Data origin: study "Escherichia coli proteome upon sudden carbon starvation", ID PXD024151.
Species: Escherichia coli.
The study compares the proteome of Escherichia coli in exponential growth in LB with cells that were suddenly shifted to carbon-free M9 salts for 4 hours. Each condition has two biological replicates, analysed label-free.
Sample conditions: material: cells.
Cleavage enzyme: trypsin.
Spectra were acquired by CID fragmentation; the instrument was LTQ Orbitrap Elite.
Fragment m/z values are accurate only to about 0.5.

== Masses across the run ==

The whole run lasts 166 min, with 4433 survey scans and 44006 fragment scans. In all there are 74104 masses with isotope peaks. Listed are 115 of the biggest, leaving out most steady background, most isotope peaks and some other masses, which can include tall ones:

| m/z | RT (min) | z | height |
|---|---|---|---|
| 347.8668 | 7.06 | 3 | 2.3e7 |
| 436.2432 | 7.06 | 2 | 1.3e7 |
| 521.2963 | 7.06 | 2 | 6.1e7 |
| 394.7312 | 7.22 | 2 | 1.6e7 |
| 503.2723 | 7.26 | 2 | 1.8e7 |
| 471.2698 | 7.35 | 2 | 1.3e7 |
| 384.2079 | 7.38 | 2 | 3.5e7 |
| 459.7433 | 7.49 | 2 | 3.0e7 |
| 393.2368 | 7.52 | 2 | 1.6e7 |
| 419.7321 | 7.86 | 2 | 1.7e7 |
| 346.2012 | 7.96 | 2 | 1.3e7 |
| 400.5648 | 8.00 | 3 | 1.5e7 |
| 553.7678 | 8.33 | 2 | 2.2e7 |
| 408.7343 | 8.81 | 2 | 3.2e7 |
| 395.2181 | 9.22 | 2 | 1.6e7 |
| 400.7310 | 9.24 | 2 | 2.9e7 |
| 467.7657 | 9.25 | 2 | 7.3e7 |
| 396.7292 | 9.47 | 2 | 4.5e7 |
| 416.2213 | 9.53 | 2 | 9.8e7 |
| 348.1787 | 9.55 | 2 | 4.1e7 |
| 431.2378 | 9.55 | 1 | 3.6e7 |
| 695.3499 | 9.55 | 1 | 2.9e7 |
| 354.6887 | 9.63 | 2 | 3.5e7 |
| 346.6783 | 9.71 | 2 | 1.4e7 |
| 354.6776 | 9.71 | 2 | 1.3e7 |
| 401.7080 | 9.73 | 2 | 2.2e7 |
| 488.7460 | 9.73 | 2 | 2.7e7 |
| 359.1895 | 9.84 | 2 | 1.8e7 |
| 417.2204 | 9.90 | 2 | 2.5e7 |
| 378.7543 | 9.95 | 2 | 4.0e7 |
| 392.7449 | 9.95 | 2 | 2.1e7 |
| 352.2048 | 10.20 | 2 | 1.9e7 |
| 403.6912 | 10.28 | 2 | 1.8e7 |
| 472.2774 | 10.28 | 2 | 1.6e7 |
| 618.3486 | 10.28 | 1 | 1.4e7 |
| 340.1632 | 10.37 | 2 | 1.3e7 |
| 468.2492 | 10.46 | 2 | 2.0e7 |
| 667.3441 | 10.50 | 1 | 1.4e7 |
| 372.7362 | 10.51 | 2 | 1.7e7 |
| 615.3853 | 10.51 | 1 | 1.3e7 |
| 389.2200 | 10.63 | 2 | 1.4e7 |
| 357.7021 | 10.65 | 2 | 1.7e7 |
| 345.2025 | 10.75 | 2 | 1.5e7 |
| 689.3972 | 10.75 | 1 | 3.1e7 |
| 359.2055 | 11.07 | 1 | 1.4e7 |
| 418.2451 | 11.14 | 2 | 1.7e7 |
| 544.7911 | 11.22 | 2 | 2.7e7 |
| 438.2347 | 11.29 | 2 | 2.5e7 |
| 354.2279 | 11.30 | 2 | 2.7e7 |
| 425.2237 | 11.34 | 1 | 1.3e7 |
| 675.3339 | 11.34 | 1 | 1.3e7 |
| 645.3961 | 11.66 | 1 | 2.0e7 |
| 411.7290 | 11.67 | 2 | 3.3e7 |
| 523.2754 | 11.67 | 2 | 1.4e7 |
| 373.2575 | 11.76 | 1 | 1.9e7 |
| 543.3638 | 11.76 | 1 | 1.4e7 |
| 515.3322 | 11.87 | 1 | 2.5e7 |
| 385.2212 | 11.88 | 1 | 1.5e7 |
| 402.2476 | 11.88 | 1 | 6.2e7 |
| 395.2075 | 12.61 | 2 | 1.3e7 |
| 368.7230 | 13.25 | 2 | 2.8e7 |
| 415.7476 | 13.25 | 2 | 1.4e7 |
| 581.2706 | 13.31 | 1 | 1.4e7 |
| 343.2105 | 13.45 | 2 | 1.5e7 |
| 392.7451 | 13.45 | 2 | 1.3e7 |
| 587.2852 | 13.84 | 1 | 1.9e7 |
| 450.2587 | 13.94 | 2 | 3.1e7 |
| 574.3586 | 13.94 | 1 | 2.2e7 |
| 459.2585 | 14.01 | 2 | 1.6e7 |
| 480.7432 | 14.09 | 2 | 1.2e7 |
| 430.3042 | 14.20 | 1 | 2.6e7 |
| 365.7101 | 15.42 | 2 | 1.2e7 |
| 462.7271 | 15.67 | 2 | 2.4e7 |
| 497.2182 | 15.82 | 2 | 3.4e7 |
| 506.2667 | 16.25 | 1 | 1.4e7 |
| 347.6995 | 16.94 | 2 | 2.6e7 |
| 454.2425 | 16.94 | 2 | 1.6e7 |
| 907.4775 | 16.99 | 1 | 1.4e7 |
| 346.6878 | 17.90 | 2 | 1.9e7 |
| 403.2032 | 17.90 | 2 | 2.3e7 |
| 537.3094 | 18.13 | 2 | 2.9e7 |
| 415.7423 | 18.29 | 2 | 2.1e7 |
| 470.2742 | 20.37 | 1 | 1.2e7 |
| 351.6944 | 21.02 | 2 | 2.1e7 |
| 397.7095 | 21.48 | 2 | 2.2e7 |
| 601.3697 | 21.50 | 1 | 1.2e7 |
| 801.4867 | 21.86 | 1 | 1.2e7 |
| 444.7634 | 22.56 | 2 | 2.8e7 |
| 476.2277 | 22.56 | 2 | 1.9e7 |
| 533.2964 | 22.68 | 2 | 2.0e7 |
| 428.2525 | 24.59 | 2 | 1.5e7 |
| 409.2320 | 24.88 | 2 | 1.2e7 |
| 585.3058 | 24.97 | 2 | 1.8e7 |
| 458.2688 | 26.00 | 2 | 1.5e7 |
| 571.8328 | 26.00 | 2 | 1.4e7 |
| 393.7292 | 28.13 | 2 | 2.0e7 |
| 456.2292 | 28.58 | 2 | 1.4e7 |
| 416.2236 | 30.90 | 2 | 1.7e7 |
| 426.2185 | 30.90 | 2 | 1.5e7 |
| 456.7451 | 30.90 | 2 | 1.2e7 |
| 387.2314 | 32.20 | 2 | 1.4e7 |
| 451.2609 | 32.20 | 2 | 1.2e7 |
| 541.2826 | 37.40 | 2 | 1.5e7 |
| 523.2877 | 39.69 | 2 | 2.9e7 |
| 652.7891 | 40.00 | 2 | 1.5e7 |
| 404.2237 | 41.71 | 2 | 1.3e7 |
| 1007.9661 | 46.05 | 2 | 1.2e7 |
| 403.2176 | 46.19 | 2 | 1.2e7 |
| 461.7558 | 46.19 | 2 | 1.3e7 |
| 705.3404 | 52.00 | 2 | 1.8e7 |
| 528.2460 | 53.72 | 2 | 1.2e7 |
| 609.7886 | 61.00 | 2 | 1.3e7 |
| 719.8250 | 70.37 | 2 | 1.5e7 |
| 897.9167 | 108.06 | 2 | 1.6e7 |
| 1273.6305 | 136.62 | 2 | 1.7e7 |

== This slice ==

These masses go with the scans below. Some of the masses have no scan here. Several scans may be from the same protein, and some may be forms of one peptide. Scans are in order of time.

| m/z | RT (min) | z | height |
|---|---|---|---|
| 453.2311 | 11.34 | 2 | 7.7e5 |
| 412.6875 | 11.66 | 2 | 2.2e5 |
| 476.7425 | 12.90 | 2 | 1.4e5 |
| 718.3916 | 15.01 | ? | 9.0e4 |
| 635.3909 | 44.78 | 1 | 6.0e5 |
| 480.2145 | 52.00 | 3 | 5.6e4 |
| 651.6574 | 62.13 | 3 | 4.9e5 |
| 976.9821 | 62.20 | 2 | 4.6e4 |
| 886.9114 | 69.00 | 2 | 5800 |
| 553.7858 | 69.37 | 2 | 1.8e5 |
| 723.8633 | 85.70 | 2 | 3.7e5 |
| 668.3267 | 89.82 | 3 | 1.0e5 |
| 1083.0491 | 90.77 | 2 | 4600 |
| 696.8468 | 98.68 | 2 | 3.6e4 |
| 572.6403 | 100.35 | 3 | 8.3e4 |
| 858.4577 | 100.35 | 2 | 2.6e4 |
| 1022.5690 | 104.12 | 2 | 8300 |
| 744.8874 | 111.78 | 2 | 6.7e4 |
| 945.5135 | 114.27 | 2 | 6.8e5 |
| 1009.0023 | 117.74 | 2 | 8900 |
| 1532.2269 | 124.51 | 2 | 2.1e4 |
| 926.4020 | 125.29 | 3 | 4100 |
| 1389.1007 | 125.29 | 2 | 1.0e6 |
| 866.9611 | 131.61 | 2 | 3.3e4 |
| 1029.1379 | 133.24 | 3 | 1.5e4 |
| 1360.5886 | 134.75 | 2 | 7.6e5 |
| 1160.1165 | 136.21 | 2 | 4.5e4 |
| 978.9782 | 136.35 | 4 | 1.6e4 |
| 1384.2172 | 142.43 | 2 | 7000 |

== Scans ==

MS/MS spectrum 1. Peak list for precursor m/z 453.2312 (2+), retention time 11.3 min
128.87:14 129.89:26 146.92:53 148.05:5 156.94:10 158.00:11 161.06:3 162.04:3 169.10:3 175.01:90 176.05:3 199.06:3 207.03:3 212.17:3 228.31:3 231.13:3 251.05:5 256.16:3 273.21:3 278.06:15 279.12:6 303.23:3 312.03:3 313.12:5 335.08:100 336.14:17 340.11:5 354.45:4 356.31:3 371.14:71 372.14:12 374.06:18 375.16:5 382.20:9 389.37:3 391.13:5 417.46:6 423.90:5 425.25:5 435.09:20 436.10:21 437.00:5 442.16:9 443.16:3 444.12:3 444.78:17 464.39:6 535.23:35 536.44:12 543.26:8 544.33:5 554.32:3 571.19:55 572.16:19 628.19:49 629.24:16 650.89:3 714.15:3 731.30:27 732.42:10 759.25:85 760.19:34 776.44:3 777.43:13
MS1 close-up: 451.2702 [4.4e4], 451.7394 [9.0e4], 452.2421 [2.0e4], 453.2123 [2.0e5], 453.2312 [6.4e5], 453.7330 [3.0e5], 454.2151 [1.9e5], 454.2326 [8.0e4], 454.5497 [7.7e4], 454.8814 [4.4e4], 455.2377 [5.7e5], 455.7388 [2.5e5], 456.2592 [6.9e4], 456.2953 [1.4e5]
Call: RVDAEGMK (confident)
Matched peaks:
y1: 146.92
b2: 256.16
y2: 278.06
y3: 335.08
b3: 371.14
b3 isotope: 372.14
b4: 442.16
b4 isotope: 443.16
y5: 535.23
b5: 571.19
b5 isotope: 572.16
b6: 628.19
b6 isotope: 629.24
y7-H2O or a7: 731.30
b7: 759.25
b7 isotope: 760.19

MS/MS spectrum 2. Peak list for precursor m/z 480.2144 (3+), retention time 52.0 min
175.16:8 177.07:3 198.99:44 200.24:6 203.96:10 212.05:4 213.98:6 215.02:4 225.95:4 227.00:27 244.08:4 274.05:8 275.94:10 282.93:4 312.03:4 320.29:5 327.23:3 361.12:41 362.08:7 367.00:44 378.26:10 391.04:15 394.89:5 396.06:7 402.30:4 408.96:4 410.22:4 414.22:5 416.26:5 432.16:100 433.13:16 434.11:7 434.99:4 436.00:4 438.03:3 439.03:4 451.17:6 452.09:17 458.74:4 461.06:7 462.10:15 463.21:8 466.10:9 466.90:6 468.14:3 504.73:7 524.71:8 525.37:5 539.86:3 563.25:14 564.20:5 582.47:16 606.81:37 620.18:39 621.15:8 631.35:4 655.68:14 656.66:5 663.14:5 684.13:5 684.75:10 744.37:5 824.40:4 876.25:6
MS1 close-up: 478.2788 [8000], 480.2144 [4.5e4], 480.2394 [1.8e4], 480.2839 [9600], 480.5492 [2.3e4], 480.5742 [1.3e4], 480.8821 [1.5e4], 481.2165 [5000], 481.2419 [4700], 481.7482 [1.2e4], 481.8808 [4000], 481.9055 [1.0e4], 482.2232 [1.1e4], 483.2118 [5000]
Call: AGM(ox)DSHGFGMASVR (confident)
Matched peaks:
y1: 175.16
y2: 274.05
b3: 275.94
y3: 361.12
y3 isotope: 362.08
b4: 391.04
b8^2+: 410.22
y4: 432.16
y4 isotope: 433.13
y10^2+: 524.71
y5: 563.25
y5 isotope: 564.20
y11^2+: 582.47
y6: 620.18
y6 isotope: 621.15
y12^2+: 655.68
y13^2+: 684.75
y8: 824.40
b9: 876.25

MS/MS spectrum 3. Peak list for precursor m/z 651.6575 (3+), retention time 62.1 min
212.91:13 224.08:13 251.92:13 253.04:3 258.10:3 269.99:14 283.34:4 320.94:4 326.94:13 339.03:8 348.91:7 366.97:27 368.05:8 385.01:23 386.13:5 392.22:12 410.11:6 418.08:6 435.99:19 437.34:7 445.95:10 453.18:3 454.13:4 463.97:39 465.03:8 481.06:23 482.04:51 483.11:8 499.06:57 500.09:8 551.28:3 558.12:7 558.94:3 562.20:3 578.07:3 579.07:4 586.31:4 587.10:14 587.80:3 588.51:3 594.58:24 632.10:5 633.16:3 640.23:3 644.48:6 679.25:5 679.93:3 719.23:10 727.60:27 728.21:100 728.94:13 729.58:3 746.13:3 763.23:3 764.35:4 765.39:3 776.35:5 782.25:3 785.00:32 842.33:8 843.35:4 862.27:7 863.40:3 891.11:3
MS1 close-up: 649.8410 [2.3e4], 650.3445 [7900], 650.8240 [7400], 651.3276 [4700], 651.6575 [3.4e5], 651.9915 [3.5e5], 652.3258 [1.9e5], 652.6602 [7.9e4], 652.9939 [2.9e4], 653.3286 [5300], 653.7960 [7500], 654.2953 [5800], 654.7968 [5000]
Call: DGPDNPANGPRPLYNVEK (confident)
Matched peaks:
b3-H2O: 251.92
y2-H2O: 258.10
b3: 269.99
b4: 385.01
b4 isotope: 386.13
b5-H2O: 481.06
b5-NH3: 482.04
b5-NH3 isotope: 483.11
b5: 499.06
b5 isotope: 500.09
b6-NH3: 579.07
y10^2+: 587.10
b12^2+ or y16^3+: 594.58
y12^2+: 679.25
y13^2+: 728.21
b8-H2O: 763.23
y14^2+: 785.00
y15^2+: 842.33
y7: 862.27
y7 isotope: 863.40
y16^2+: 891.11

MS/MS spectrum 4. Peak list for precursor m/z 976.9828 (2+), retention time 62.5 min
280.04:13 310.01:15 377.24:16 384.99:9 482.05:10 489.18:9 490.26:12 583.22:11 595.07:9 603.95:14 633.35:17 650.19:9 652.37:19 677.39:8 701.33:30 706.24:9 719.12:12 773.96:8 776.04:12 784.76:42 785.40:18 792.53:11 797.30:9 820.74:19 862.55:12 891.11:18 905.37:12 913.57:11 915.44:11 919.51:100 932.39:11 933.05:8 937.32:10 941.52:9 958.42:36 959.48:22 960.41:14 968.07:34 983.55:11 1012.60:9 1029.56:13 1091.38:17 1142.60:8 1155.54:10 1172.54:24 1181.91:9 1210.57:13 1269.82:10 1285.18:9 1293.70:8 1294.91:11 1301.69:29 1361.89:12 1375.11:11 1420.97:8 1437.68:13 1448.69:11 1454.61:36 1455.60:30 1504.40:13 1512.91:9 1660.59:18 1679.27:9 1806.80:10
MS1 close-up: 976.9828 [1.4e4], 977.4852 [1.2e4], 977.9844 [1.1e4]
The same neutral mass as scan 3, in a different charge state and at about the same time. Recurring here: that scan's b4, y7, y14^2+ and y16^2+.
Call: DGPDNPANGPRPLYNVEK (confident)
Matched peaks:
b4: 384.99
b5-NH3: 482.05
y4: 489.18
b7-NH3: 650.19
y5: 652.37
y14^2+: 784.76
y7: 862.55
y16^2+: 891.11
y17^2+: 919.51
parent-H2O^2+: 968.07
b11: 1091.38
y10-NH3: 1155.54
y10: 1172.54
b13: 1301.69
y13-NH3: 1437.68
y13: 1454.61
y13 isotope: 1455.60
b16-NH3: 1660.59
b17: 1806.80

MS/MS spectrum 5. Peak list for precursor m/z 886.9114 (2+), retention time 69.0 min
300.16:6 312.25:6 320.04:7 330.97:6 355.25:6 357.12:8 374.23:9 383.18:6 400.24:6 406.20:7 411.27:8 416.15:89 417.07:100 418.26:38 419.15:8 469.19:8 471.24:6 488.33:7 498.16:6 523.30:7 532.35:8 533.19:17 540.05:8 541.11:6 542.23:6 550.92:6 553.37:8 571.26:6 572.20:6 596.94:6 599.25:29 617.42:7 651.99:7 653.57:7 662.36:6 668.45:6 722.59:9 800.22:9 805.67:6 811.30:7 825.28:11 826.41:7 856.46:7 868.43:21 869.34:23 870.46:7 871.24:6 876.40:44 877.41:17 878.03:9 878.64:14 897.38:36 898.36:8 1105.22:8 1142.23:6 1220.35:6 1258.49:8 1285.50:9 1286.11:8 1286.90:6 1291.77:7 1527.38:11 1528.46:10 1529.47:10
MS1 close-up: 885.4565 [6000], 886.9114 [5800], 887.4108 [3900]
Call: YRYANNDMQELEAR (confident)
Matched peaks:
b2: 320.04
y3-H2O: 357.12
y4-NH3: 471.24
y4: 488.33
y9^2+: 553.37
y5-H2O: 599.25
y5: 617.42
b5: 668.45
a7: 869.34
y7: 876.40
y7 isotope: 877.41
parent-H2O^2+: 878.03
b7: 897.38
b7 isotope: 898.36
y9: 1105.22
b10: 1285.50
b12: 1527.38
b12 isotope: 1528.46

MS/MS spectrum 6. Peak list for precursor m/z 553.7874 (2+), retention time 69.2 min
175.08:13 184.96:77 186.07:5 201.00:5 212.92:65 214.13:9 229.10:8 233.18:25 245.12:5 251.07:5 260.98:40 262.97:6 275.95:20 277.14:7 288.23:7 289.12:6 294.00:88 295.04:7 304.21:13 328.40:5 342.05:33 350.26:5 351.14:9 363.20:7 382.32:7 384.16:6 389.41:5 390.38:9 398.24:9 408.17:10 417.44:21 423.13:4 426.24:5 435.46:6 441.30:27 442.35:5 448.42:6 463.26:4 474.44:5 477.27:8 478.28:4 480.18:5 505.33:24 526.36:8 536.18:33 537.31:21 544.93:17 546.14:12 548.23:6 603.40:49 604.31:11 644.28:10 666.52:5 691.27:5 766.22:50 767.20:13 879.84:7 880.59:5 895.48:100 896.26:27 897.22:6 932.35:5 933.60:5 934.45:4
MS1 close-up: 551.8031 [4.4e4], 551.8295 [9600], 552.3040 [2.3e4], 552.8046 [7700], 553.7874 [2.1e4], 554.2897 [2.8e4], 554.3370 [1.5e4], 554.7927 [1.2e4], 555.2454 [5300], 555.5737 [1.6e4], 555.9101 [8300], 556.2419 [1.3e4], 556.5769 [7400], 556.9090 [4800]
Call: GKRVDAEGM(ox)K (likely)
Matched peaks:
y2-H2O or y5^2+: 275.95
y2: 294.00
b3: 342.05
y3: 351.14
b4-H2O: 423.13
b4: 441.30
b4 isotope: 442.35
y4: 480.18
parent-H2O^2+: 544.93
a9: 932.35

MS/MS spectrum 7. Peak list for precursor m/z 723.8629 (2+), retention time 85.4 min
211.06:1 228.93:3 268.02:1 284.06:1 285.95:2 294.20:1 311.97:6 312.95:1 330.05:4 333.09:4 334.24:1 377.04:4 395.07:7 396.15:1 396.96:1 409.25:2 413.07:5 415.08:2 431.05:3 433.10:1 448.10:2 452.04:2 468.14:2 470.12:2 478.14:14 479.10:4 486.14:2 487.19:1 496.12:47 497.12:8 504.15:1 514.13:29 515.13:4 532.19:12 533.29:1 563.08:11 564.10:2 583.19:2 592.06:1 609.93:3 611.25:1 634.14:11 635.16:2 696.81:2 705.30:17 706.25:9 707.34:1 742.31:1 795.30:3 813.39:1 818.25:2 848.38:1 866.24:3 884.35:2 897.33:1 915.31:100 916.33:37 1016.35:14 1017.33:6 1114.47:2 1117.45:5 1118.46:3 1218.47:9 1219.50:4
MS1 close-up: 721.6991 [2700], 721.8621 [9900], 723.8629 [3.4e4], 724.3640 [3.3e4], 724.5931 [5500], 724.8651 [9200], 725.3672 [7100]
Call: EVTTTPLAADDWK (confident)
Matched peaks:
b2: 228.93
b3-H2O: 311.97
b3: 330.05
y2: 333.09
b4-H2O: 413.07
y3: 448.10
b5-H2O: 514.13
b5: 532.19
b5 isotope: 533.29
y4: 563.08
y4 isotope: 564.10
y11^2+: 609.93
y5: 634.14
y5 isotope: 635.16
y6: 705.30
y6 isotope: 706.25
b7: 742.31
b8-H2O: 795.30
b9-H2O: 866.24
b9: 884.35
y8: 915.31
y8 isotope: 916.33
y9: 1016.35
y9 isotope: 1017.33
y10: 1117.45
y10 isotope: 1118.46
y11: 1218.47
y11 isotope: 1219.50

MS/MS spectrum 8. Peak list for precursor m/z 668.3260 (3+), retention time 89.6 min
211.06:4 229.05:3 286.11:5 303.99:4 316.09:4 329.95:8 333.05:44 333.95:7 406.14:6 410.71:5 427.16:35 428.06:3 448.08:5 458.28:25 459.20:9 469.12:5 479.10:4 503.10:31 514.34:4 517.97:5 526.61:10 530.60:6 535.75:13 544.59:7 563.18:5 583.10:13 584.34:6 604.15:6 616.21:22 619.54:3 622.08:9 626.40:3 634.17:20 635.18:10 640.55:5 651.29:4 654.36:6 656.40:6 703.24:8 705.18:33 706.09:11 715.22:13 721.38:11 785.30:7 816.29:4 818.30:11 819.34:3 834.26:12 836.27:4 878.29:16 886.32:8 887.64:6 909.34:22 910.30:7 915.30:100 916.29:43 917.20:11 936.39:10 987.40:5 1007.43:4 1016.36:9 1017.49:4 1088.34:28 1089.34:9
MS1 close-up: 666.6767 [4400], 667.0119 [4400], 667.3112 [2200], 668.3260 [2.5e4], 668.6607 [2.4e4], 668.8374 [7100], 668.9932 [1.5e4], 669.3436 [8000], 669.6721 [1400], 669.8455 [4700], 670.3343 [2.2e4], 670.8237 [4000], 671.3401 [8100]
Compared with scan 7, the neutral mass is about 556.24 Da heavier. Shared peaks include scan 7's y2, y3, y4, y5, y6, y8 and y9. Moved by the same mass: scan 7's b2 to 785.30 (b7 here), b3 to 886.32 (b8 here), b5 to 1088.34 (b10 here).
Call: MPDGREVTTTPLAADDWK (confident)
Matched peaks:
b2-H2O: 211.06
b2: 229.05
y2: 333.05
y3: 448.08
y8^2+: 458.28
b10-H2O^2+: 535.75
b10^2+: 544.59
y4: 563.18
y5-H2O: 616.21
y5: 634.17
y5 isotope: 635.18
y6: 705.18
y6 isotope: 706.09
y13-NH3^2+ or y13-H2O^2+: 715.22
b7: 785.30
y7: 818.30
y7 isotope: 819.34
b8: 886.32
y8: 915.30
y8 isotope: 916.29
y17^2+: 936.39
b9: 987.40
y9: 1016.36
y9 isotope: 1017.49
b10: 1088.34
b10 isotope: 1089.34

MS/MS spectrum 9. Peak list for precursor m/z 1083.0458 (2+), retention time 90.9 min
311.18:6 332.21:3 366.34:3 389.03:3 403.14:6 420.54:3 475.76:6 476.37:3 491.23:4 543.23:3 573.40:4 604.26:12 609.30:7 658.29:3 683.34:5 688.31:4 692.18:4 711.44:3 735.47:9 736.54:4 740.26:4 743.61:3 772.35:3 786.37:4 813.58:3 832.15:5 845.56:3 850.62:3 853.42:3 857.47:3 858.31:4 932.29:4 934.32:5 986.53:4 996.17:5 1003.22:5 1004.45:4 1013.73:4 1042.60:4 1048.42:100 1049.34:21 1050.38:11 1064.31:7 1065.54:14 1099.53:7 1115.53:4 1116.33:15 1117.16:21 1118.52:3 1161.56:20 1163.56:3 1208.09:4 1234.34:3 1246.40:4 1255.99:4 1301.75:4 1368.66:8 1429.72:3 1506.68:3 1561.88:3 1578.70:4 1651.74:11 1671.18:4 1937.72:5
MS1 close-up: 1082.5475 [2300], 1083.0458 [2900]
Call: ILASQSM(ox)QQLPTDMQSTLR at M+1 (confident)
Matched peaks:
y3: 389.03
y4: 476.37
y5: 604.26
y6: 735.47
y6 isotope: 736.54
b8-H2O: 857.47
b8-NH3: 858.31
b9-NH3: 986.53
b9: 1003.22
y9: 1048.42
y9 isotope: 1049.34
b10-NH3: 1099.53
b10: 1116.33
y10: 1161.56
b13: 1429.72
y14: 1651.74
y17: 1937.72

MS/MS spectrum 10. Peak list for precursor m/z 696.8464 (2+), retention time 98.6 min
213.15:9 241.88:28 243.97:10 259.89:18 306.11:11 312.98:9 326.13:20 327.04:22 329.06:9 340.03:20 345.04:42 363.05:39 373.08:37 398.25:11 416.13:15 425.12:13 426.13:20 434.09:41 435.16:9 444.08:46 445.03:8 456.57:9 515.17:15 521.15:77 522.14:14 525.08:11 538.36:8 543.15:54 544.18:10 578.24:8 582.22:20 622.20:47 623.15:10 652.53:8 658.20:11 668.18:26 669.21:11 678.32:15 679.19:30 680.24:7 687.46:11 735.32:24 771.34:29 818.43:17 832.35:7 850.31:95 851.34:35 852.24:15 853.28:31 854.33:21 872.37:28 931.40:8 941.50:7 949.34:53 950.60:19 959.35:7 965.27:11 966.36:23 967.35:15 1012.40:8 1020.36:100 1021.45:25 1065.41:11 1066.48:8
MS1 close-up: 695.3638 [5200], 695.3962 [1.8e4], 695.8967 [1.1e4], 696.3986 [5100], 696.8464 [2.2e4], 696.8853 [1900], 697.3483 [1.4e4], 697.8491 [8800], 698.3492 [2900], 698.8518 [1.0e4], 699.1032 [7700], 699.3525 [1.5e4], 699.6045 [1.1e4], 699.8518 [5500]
Call: DSGIAVDLTSAGMR (confident)
Matched peaks:
b3: 259.89
y2: 306.11
y3-H2O or a4: 345.04
y3: 363.05
b4: 373.08
a5 or y4-H2O: 416.13
b5-H2O: 426.13
y4: 434.09
y4 isotope: 435.16
b5: 444.08
b5 isotope: 445.03
a6: 515.17
y5: 521.15
y5 isotope: 522.14
b6-H2O: 525.08
b6: 543.15
b6 isotope: 544.18
y6: 622.20
y6 isotope: 623.15
b7: 658.20
y7: 735.32
b8: 771.34
y8-H2O: 832.35
y8: 850.31
y8 isotope: 851.34
b9: 872.37
y9-H2O or a10: 931.40
b10-H2O: 941.50
y9: 949.34
b10: 959.35
b11-H2O: 1012.40
y10: 1020.36
y10 isotope: 1021.45

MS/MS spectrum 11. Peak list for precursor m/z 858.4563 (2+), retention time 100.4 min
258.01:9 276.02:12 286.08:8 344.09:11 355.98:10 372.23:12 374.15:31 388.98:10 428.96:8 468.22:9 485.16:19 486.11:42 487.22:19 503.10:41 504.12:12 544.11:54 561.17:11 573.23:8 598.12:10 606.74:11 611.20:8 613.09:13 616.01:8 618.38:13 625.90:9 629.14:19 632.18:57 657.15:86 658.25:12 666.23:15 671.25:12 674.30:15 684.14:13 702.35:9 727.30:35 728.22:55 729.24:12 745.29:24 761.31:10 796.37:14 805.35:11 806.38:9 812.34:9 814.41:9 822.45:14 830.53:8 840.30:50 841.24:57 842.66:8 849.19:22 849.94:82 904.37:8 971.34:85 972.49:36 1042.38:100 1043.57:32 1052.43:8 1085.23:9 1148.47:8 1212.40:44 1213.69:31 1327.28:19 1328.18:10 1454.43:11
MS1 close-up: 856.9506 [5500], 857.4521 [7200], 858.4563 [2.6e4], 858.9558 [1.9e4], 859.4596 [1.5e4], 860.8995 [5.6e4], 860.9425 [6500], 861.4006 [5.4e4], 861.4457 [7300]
Call: QFIDGLALPEEEKAR (confident)
Matched peaks:
b2-H2O: 258.01
b2: 276.02
y3: 374.15
b3: 388.98
y4-H2O: 485.16
b4-H2O or y8^2+: 486.11
y4: 503.10
b4: 504.12
b5-NH3: 544.11
b5: 561.17
y11^2+: 606.74
y5: 632.18
b6-NH3: 657.15
b6-NH3 isotope: 658.25
b6: 674.30
b7-NH3: 728.22
b7-NH3 isotope: 729.24
b7: 745.29
y6: 761.31
b8-H2O: 840.30
y7-NH3 or b8-NH3: 841.24
parent-H2O^2+: 849.19
y8: 971.34
y8 isotope: 972.49
y9: 1042.38
y9 isotope: 1043.57
y11: 1212.40

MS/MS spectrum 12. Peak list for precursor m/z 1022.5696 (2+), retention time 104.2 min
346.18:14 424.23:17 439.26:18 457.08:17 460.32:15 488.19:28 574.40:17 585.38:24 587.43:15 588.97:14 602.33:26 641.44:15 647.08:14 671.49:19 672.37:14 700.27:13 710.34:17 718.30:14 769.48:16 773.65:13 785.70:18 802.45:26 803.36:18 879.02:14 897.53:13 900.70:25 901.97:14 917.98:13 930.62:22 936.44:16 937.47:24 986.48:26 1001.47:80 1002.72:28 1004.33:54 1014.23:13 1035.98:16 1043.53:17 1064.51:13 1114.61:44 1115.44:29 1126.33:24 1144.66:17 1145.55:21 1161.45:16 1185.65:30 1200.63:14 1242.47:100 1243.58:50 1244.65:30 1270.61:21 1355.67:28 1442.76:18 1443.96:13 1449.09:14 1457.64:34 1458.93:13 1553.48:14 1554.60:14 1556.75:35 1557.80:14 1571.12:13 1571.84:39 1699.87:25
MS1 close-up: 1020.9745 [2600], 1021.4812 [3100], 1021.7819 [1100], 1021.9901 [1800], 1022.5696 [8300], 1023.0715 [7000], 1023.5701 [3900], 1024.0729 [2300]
Call: (+26)-KGYINSLGALTGGQALQQAK (likely)
Matched peaks:
y3: 346.18
a4: 460.32
b4: 488.19
a5: 574.40
b5-NH3: 585.38
y5: 587.43
b5: 602.33
b6-H2O: 671.49
y7-NH3: 769.48
b7: 802.45
b9: 930.62
y10: 1001.47
b10: 1043.53
y11: 1114.61
y11 isotope: 1115.44
b11: 1144.66
y12: 1185.65
y13: 1242.47
y13 isotope: 1243.58
y14: 1355.67
y15: 1442.76
b15: 1457.64
y16: 1556.75
y16 isotope: 1557.80

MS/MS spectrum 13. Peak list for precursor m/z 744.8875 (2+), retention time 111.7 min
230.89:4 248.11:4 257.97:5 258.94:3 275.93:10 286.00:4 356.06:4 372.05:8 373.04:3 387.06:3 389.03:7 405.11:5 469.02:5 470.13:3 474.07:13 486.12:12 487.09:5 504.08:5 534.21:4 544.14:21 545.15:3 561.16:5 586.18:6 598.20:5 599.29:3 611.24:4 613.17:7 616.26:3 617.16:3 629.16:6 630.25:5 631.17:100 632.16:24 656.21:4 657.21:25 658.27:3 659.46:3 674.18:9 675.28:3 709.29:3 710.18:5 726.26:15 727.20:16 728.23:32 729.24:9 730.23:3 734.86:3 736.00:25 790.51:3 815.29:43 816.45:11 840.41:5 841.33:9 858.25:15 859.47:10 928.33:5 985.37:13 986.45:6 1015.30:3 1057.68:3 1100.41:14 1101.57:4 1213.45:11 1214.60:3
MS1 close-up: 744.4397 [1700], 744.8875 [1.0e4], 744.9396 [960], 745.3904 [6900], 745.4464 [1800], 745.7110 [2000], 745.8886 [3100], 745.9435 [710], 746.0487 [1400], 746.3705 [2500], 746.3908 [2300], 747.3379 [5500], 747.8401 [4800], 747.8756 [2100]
Against scan 11, the neutral mass is about 227.14 Da lighter. Recurring here: that scan's b3, b4, b5 and b6. Moved by the same mass: that scan's y5 to 405.11 (y3 here), y6 to 534.21 (y4 here), y9 to 815.29 (y7 here), y11 to 985.37 (y9 here).
Call: QFIDGLALPEEEK (confident)
Matched peaks:
a2: 248.11
b2 or y2: 275.93
b3-NH3: 372.05
y3-H2O: 387.06
b3: 389.03
y3: 405.11
b4-H2O: 486.12
b4: 504.08
y4: 534.21
b5-NH3: 544.14
b5-NH3 isotope: 545.15
b5: 561.16
y5-H2O: 613.17
y5: 631.17
y5 isotope: 632.16
b6-H2O: 656.21
b6-NH3: 657.21
b6-NH3 isotope: 658.27
b6: 674.18
b6 isotope: 675.28
y6-H2O: 726.26
b7-H2O or y6-NH3: 727.20
b7-NH3: 728.23
b7-NH3 isotope: 729.24
parent-H2O^2+: 736.00
y7: 815.29
y7 isotope: 816.45
b8-H2O: 840.41
b8-NH3: 841.33
b8: 858.25
y8: 928.33
y9: 985.37
y9 isotope: 986.45
y10: 1100.41
y10 isotope: 1101.57
y11 or b11: 1213.45

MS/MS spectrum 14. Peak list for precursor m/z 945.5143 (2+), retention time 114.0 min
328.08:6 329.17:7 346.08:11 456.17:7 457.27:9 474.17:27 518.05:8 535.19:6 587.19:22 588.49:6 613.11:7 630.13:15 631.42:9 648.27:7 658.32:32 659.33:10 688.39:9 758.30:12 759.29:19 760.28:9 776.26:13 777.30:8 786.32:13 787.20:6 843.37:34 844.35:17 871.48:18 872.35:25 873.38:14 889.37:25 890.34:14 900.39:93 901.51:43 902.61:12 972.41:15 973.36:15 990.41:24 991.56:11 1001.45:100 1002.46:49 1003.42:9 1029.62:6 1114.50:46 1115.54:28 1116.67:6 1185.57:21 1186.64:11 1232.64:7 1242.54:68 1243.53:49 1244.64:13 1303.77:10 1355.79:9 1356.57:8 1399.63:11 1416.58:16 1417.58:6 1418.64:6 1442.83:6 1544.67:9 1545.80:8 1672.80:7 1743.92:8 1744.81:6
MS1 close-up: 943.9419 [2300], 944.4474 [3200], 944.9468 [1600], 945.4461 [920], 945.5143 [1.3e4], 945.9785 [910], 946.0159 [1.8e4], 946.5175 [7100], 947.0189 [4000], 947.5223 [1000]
Call: GYINSLGALTGGQALQQAK (confident)
Matched peaks:
y3-H2O: 328.08
y3-NH3: 329.17
y3: 346.08
y4-H2O: 456.17
y4: 474.17
b5-NH3: 518.05
b5: 535.19
y5: 587.19
b6-H2O: 630.13
b6: 648.27
y6: 658.32
y6 isotope: 659.33
b8-H2O: 758.30
b8-NH3: 759.29
b8-NH3 isotope: 760.28
b8: 776.26
b8 isotope: 777.30
y7: 786.32
y7 isotope: 787.20
y8: 843.37
y8 isotope: 844.35
b9-NH3: 872.35
b9-NH3 isotope: 873.38
b9: 889.37
b9 isotope: 890.34
y9: 900.39
y9 isotope: 901.51
b10-H2O: 972.41
b10: 990.41
b10 isotope: 991.56
y10: 1001.45
y10 isotope: 1002.46
b11-H2O: 1029.62
y11: 1114.50
y11 isotope: 1115.54
y12: 1185.57
y12 isotope: 1186.64
b13: 1232.64
y13: 1242.54
y13 isotope: 1243.53
y14: 1355.79
b15-NH3: 1399.63
b15: 1416.58
b15 isotope: 1417.58
y15: 1442.83
b16: 1544.67
b16 isotope: 1545.80
b17: 1672.80
b18: 1743.92
b18 isotope: 1744.81

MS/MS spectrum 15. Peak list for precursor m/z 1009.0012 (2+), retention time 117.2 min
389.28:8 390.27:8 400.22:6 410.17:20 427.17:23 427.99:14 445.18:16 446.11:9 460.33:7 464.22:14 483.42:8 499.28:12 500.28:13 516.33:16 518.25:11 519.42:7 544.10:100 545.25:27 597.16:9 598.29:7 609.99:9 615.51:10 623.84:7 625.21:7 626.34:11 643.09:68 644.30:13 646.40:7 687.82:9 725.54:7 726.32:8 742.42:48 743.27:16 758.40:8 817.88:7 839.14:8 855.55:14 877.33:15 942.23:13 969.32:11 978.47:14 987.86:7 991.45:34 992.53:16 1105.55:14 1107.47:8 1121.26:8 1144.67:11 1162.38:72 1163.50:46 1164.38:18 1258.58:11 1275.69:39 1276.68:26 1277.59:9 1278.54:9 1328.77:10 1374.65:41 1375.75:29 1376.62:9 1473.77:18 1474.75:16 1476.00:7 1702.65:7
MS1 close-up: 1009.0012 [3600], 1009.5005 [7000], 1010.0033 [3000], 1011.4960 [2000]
Call: no peptide assigned

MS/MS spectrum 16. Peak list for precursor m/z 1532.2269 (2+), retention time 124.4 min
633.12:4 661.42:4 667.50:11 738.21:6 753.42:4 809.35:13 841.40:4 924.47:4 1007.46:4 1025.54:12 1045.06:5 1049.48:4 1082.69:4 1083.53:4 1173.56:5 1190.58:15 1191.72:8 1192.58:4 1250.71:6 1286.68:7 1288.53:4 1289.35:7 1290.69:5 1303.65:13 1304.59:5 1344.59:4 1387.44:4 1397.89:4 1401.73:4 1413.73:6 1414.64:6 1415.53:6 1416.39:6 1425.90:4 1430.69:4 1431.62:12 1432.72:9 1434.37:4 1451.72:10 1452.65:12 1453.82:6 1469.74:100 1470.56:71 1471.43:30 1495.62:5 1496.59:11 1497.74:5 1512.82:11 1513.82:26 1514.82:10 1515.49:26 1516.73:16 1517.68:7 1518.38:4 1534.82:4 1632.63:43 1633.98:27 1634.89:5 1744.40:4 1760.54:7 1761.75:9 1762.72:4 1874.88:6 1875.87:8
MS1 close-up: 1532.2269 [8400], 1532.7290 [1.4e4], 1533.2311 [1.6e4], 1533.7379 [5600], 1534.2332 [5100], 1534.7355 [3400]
Call: DAYVLAEGQNELQVPM(ox)TYTDAAGNTFTK (probable)
Matched peaks:
b6: 633.12
y6: 667.50
y7: 738.21
y8: 809.35
y9: 924.47
y10-H2O: 1007.46
y10: 1025.54
b11-NH3: 1173.56
b11: 1190.58
b11 isotope: 1191.72
b12-NH3: 1286.68
b12: 1303.65
b12 isotope: 1304.59
b13-H2O: 1413.73
b13: 1431.62
b13 isotope: 1432.72
b14-H2O: 1512.82
b14-NH3: 1513.82
b14-NH3 isotope: 1514.82
y15: 1632.63
b17: 1875.87

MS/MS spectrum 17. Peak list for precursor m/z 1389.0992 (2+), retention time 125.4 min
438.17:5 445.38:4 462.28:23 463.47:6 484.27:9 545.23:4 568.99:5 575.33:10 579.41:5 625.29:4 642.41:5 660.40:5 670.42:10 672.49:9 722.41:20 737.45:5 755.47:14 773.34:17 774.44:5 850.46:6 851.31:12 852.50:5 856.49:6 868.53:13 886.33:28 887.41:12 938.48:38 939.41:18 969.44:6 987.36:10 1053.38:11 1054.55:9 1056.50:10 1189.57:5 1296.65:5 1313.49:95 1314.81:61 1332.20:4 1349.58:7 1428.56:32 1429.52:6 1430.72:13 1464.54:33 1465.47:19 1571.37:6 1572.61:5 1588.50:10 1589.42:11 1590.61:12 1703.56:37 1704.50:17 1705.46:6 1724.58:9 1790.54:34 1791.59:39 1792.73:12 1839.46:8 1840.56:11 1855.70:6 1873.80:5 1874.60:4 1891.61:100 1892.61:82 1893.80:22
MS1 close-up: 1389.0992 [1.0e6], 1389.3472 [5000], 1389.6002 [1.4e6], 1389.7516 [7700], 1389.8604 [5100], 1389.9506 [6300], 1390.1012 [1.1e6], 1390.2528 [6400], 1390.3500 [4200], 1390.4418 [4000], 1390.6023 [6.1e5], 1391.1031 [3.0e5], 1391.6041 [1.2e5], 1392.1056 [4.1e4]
Call: TDADAADLITSDC(cam)DPYDSEFITGER (confident)
Matched peaks:
y4: 462.28
y4 isotope: 463.47
b6: 545.23
y5: 575.33
b7-H2O: 642.41
b7: 660.40
y6: 722.41
b8-H2O: 755.47
b8: 773.34
b8 isotope: 774.44
y7: 851.31
b9-H2O: 868.53
b9: 886.33
b9 isotope: 887.41
y8: 938.48
y8 isotope: 939.41
b10-H2O: 969.44
b10: 987.36
y9: 1053.38
y9 isotope: 1054.55
b11-H2O: 1056.50
b12: 1189.57
y11-NH3: 1296.65
y11: 1313.49
b13: 1349.58
y12: 1428.56
y12 isotope: 1429.52
b14: 1464.54
b14 isotope: 1465.47
y13: 1588.50
y13 isotope: 1589.42
y14: 1703.56
y14 isotope: 1704.50
b16: 1724.58
y15: 1790.54
y15 isotope: 1791.59
b17: 1839.46
b17 isotope: 1840.56
y16-H2O: 1873.80
y16: 1891.61
y16 isotope: 1892.61

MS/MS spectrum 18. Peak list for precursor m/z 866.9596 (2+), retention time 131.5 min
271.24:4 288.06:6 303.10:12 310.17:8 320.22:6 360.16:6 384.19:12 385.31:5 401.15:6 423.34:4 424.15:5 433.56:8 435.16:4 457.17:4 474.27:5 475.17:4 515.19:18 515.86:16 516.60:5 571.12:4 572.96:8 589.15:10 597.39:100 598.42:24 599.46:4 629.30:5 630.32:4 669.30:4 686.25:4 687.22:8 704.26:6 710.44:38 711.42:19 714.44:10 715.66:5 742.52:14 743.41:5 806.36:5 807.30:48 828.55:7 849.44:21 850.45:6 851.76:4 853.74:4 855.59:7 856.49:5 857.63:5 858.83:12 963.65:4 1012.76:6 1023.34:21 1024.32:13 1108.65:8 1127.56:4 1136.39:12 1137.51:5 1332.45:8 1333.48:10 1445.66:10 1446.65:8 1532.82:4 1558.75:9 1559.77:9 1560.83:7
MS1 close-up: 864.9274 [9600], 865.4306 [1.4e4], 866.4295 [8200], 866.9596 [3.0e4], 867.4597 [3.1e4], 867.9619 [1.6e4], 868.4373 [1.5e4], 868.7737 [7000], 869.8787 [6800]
Call: (pyro)-QTFNDDYRIPVLIR (confident)
Matched peaks:
y2: 288.06
b3: 360.16
y3-NH3: 384.19
y3: 401.15
b4-NH3: 457.17
b4: 474.27
y8^2+: 515.19
b5-H2O: 571.12
y9^2+: 572.96
b5: 589.15
y5: 597.39
y5 isotope: 598.42
b6-H2O: 686.25
b6-NH3: 687.22
b6: 704.26
y6: 710.44
y6 isotope: 711.42
b12-H2O^2+: 714.44
b8: 1023.34
b8 isotope: 1024.32
y9-NH3: 1127.56
b9: 1136.39
b9 isotope: 1137.51
b11: 1332.45
b12: 1445.66
b12 isotope: 1446.65
b13: 1558.75
b13 isotope: 1559.77

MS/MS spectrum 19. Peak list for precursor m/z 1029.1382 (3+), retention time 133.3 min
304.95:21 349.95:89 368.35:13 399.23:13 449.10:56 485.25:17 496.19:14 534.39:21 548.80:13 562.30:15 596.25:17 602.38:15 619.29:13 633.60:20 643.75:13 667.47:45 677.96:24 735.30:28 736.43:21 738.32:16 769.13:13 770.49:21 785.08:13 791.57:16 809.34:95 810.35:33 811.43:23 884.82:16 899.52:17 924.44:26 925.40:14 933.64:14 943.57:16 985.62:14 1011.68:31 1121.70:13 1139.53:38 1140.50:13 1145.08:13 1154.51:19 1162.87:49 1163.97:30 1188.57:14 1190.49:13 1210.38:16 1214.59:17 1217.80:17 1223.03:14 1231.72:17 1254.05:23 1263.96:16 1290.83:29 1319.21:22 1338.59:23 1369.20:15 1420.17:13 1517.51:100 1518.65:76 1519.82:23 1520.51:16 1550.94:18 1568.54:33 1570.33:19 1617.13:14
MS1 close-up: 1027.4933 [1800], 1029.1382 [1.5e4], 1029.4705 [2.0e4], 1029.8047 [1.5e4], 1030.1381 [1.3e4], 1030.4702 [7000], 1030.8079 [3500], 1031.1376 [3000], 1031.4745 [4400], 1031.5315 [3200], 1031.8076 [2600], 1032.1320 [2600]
Against scan 16, the neutral mass is about 21.95 Da heavier. Shared peaks include that scan's y6, y7, y8 and y9.
Call: DAYVLAEGQNELQVPMTYTDAAGNTFTK, carrying a potassium ion in place of a proton (+37.956 Da) at an undetermined site (probable)
Matched peaks:
b3: 349.95
b4: 449.10
y4: 496.19
b5: 562.30
y6: 667.47
y7: 738.32
b14^2+: 785.08
y8: 809.34
y8 isotope: 810.35
y9: 924.44
y9 isotope: 925.40
y21^2+: 1162.87
y11: 1188.57
b11-H2O or b22^2+: 1210.38
y24^2+: 1319.21
y14: 1517.51
y14 isotope: 1518.65
b14: 1568.54

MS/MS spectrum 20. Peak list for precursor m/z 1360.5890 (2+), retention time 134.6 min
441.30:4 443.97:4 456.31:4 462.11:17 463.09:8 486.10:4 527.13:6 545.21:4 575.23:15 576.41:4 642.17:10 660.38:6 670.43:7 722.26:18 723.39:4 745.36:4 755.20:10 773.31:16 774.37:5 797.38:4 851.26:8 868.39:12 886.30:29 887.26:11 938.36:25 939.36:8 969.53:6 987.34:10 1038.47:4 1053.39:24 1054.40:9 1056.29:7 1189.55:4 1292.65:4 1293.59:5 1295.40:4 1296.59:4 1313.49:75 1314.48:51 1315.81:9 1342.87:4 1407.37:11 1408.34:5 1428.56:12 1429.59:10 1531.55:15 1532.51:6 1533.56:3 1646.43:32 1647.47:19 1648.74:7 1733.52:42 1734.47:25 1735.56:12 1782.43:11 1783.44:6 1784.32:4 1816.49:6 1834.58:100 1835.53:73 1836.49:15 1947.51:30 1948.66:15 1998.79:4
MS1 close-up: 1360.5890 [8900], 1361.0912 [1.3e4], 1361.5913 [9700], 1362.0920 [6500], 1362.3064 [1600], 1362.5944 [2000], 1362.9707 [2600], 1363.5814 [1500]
Against scan 17, the neutral mass is about 57.02 Da lighter. Shared peaks include that scan's y4, y5, y6, y7, y8, y9, y11 and y12. Moved by the same mass: that scan's b14 to 1407.37, y13 to 1531.55, y14 to 1646.43, y15 to 1733.52, y16 to 1834.58.
Call: TDADAADLITSDCDPYDSEFITGER (confident)
Matched peaks:
y4: 462.11
b6-H2O: 527.13
b6: 545.21
y5: 575.23
y5 isotope: 576.41
b7-H2O: 642.17
y6: 722.26
y6 isotope: 723.39
a8: 745.36
b8-H2O: 755.20
b8: 773.31
b8 isotope: 774.37
y7: 851.26
b9-H2O: 868.39
b9: 886.30
b9 isotope: 887.26
y8: 938.36
y8 isotope: 939.36
b10: 987.34
y9: 1053.39
y9 isotope: 1054.40
b11-H2O: 1056.29
b12: 1189.55
y11-H2O: 1295.40
y11-H2O isotope: 1296.59
y11: 1313.49
y11 isotope: 1314.48
b14: 1407.37
b14 isotope: 1408.34
y12: 1428.56
y12 isotope: 1429.59
y13: 1531.55
y13 isotope: 1532.51
y14: 1646.43
y14 isotope: 1647.47
y15: 1733.52
y15 isotope: 1734.47
y16-H2O: 1816.49
y16: 1834.58
y16 isotope: 1835.53
b19: 1998.79

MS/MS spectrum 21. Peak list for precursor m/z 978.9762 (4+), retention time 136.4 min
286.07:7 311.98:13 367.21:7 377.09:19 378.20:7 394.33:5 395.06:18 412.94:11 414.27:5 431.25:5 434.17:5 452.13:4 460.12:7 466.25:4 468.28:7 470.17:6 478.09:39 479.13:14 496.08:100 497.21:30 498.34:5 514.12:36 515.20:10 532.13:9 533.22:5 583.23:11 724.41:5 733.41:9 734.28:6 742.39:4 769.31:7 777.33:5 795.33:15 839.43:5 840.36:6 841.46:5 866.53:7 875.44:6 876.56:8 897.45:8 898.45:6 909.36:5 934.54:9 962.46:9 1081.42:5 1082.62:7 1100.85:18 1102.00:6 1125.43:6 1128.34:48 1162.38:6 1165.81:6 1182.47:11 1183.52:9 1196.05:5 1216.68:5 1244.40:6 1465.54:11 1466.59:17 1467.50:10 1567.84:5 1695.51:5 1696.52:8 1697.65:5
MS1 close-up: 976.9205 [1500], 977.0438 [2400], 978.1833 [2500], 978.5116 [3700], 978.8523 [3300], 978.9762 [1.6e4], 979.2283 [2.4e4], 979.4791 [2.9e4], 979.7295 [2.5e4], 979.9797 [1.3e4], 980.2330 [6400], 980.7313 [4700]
Call: EVTTTPLAADDWKGVEPIYETMPGWSESTFGVKDR (probable)
Matched peaks:
b3-H2O: 311.98
b4: 431.25
b5-H2O: 514.12
b5-H2O isotope: 515.20
b5: 532.13
b7-H2O: 724.41
y13^2+: 733.41
b7: 742.39
b8-H2O: 795.33
b9-H2O: 866.53
y8: 909.36
b18^2+: 962.46
y19^2+: 1100.85
y10: 1125.43
y30^3+: 1128.34
y13: 1465.54
b15-NH3: 1567.84

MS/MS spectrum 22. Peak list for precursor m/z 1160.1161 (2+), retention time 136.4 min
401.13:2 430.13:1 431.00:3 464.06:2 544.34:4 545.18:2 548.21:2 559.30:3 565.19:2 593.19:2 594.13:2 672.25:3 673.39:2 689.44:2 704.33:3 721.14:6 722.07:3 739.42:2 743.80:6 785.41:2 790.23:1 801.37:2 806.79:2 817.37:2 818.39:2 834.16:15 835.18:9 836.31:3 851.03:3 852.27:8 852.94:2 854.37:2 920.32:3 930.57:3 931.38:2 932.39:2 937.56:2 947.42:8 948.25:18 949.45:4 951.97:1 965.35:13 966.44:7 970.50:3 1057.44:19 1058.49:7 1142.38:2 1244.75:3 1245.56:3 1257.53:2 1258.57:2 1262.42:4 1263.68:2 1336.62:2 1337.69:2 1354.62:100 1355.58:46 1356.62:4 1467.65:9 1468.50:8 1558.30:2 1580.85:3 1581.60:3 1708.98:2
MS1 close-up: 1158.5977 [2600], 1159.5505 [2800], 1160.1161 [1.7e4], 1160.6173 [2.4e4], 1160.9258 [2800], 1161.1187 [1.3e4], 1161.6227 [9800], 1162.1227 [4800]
Call: EFNGYQIIPTVSGGLAQIQQR (confident)
Matched peaks:
y4: 544.34
y4 isotope: 545.18
b5-H2O: 593.19
y5: 672.25
b6-H2O: 721.14
b7-H2O: 834.16
b7: 852.27
a8: 937.56
b8-H2O: 947.42
b8-NH3: 948.25
b8: 965.35
b8 isotope: 966.44
y9: 970.50
y10: 1057.44
y10 isotope: 1058.49
b11: 1262.42
y13-NH3: 1337.69
y13: 1354.62
y13 isotope: 1355.58
y14: 1467.65
y14 isotope: 1468.50
y15: 1580.85

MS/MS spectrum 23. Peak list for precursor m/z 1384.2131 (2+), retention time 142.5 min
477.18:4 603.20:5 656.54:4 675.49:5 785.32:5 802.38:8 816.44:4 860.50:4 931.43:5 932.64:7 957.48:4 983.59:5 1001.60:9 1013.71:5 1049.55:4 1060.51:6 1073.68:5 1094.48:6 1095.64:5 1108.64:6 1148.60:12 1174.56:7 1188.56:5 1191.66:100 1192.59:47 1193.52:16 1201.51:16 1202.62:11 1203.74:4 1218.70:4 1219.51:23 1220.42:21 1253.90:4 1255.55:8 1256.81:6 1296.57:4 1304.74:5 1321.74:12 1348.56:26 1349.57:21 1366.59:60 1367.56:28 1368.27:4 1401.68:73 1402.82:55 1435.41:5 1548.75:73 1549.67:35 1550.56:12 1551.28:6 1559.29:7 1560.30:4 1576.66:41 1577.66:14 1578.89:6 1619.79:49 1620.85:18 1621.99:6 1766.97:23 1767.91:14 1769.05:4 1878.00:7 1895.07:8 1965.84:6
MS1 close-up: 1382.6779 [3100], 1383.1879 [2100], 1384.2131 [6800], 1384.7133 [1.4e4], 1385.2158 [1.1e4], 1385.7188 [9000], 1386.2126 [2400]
Call: AAMLQTGEAQFAFPIPYEQATLLEK (confident)
Matched peaks:
y5: 603.20
b8-NH3: 785.32
y8: 931.43
b10: 1001.60
y9: 1094.48
y9 isotope: 1095.64
b11: 1148.60
y10-NH3: 1174.56
y10: 1191.66
y10 isotope: 1192.59
b12-H2O: 1201.51
b12-H2O isotope: 1202.62
b12: 1219.51
b12 isotope: 1220.42
y11: 1304.74
b13-H2O: 1348.56
b13: 1366.59
b13 isotope: 1367.56
y12: 1401.68
y12 isotope: 1402.82
y13: 1548.75
y13 isotope: 1549.67
b15: 1576.66
b15 isotope: 1577.66
y14: 1619.79
y14 isotope: 1620.85
y15: 1766.97
y15 isotope: 1767.91
y16-NH3: 1878.00
y16: 1895.07
b18: 1965.84

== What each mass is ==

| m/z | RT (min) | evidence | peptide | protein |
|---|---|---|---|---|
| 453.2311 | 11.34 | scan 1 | RVDAEGMK | purB |
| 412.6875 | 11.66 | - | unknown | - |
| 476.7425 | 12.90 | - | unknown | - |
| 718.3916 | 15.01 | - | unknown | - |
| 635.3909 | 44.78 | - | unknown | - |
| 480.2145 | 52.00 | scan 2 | AGM(ox)DSHGFGMASVR | kbl |
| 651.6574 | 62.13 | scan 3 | DGPDNPANGPRPLYNVEK | yidC |
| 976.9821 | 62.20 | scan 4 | DGPDNPANGPRPLYNVEK | yidC |
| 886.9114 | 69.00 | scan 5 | YRYANNDMQELEAR | kbl |
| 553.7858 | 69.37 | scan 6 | GKRVDAEGM(ox)K (uncertain) | purB, if the peptide is right |
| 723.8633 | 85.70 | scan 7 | EVTTTPLAADDWK | purA |
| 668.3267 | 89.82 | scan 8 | MPDGREVTTTPLAADDWK | purA |
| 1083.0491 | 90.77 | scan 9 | ILASQSM(ox)QQLPTDMQSTLR at M+1 | pqiB |
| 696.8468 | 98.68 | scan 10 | DSGIAVDLTSAGMR | pqiB |
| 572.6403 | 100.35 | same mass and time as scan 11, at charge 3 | QFIDGLALPEEEKAR | purB |
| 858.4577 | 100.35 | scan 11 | QFIDGLALPEEEKAR | purB |
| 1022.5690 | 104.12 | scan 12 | (+26)-KGYINSLGALTGGQALQQAK (uncertain) | aceA, if the peptide is right |
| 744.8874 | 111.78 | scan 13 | QFIDGLALPEEEK | purB |
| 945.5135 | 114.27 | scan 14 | GYINSLGALTGGQALQQAK | aceA |
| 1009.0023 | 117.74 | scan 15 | unknown | - |
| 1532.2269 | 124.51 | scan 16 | DAYVLAEGQNELQVPM(ox)TYTDAAGNTFTK | yidC |
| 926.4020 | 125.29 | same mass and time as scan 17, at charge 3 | TDADAADLITSDC(cam)DPYDSEFITGER | aceA |
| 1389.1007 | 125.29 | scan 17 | TDADAADLITSDC(cam)DPYDSEFITGER | aceA |
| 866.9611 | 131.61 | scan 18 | (pyro)-QTFNDDYRIPVLIR | pqiB |
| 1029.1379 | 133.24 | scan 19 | DAYVLAEGQNELQVPMTYTDAAGNTFTK, carrying a potassium ion in place of a proton (+37.956 Da) at an undetermined site | yidC |
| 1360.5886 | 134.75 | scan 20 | TDADAADLITSDCDPYDSEFITGER | aceA |
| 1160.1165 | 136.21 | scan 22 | EFNGYQIIPTVSGGLAQIQQR | pqiB |
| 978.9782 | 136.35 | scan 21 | EVTTTPLAADDWKGVEPIYETMPGWSESTFGVKDR | purA |
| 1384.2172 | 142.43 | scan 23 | AAMLQTGEAQFAFPIPYEQATLLEK | gsiB |

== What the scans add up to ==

- Scans 1, 11 and 13: 3 peptides of Adenylosuccinate lyase (purB, P0AB89). These scans cover residues 413-435 of its 456 residues. Scan 6 may belong here too.
- Scans 2 and 5: 2 peptides of 2-amino-3-ketobutyrate coenzyme A ligase (kbl, P0AB78). These scans cover residues 67-80 and 151-164 of its 398 residues.
- Scans 3, 4, 16 and 19: 2 peptides of Membrane protein insertase YidC (yidC, P25714). These scans cover residues 118-163 of its 548 residues.
- Scans 7, 8 and 21: 3 peptides of Adenylosuccinate synthetase (purA, P0A7D6). These scans cover residues 350-389 of its 432 residues.
- Scans 9, 10, 18 and 22: 4 peptides of Intermembrane transport protein PqiB (pqiB, P43671). These scans cover residues 221-234, 327-340, 400-420 and 464-482 of its 546 residues.
- Scans 14, 17 and 20: 2 peptides of Isocitrate lyase (aceA, P0A9G6). These scans cover residues 64-82 and 233-257 of its 434 residues. Scan 12 may belong here too.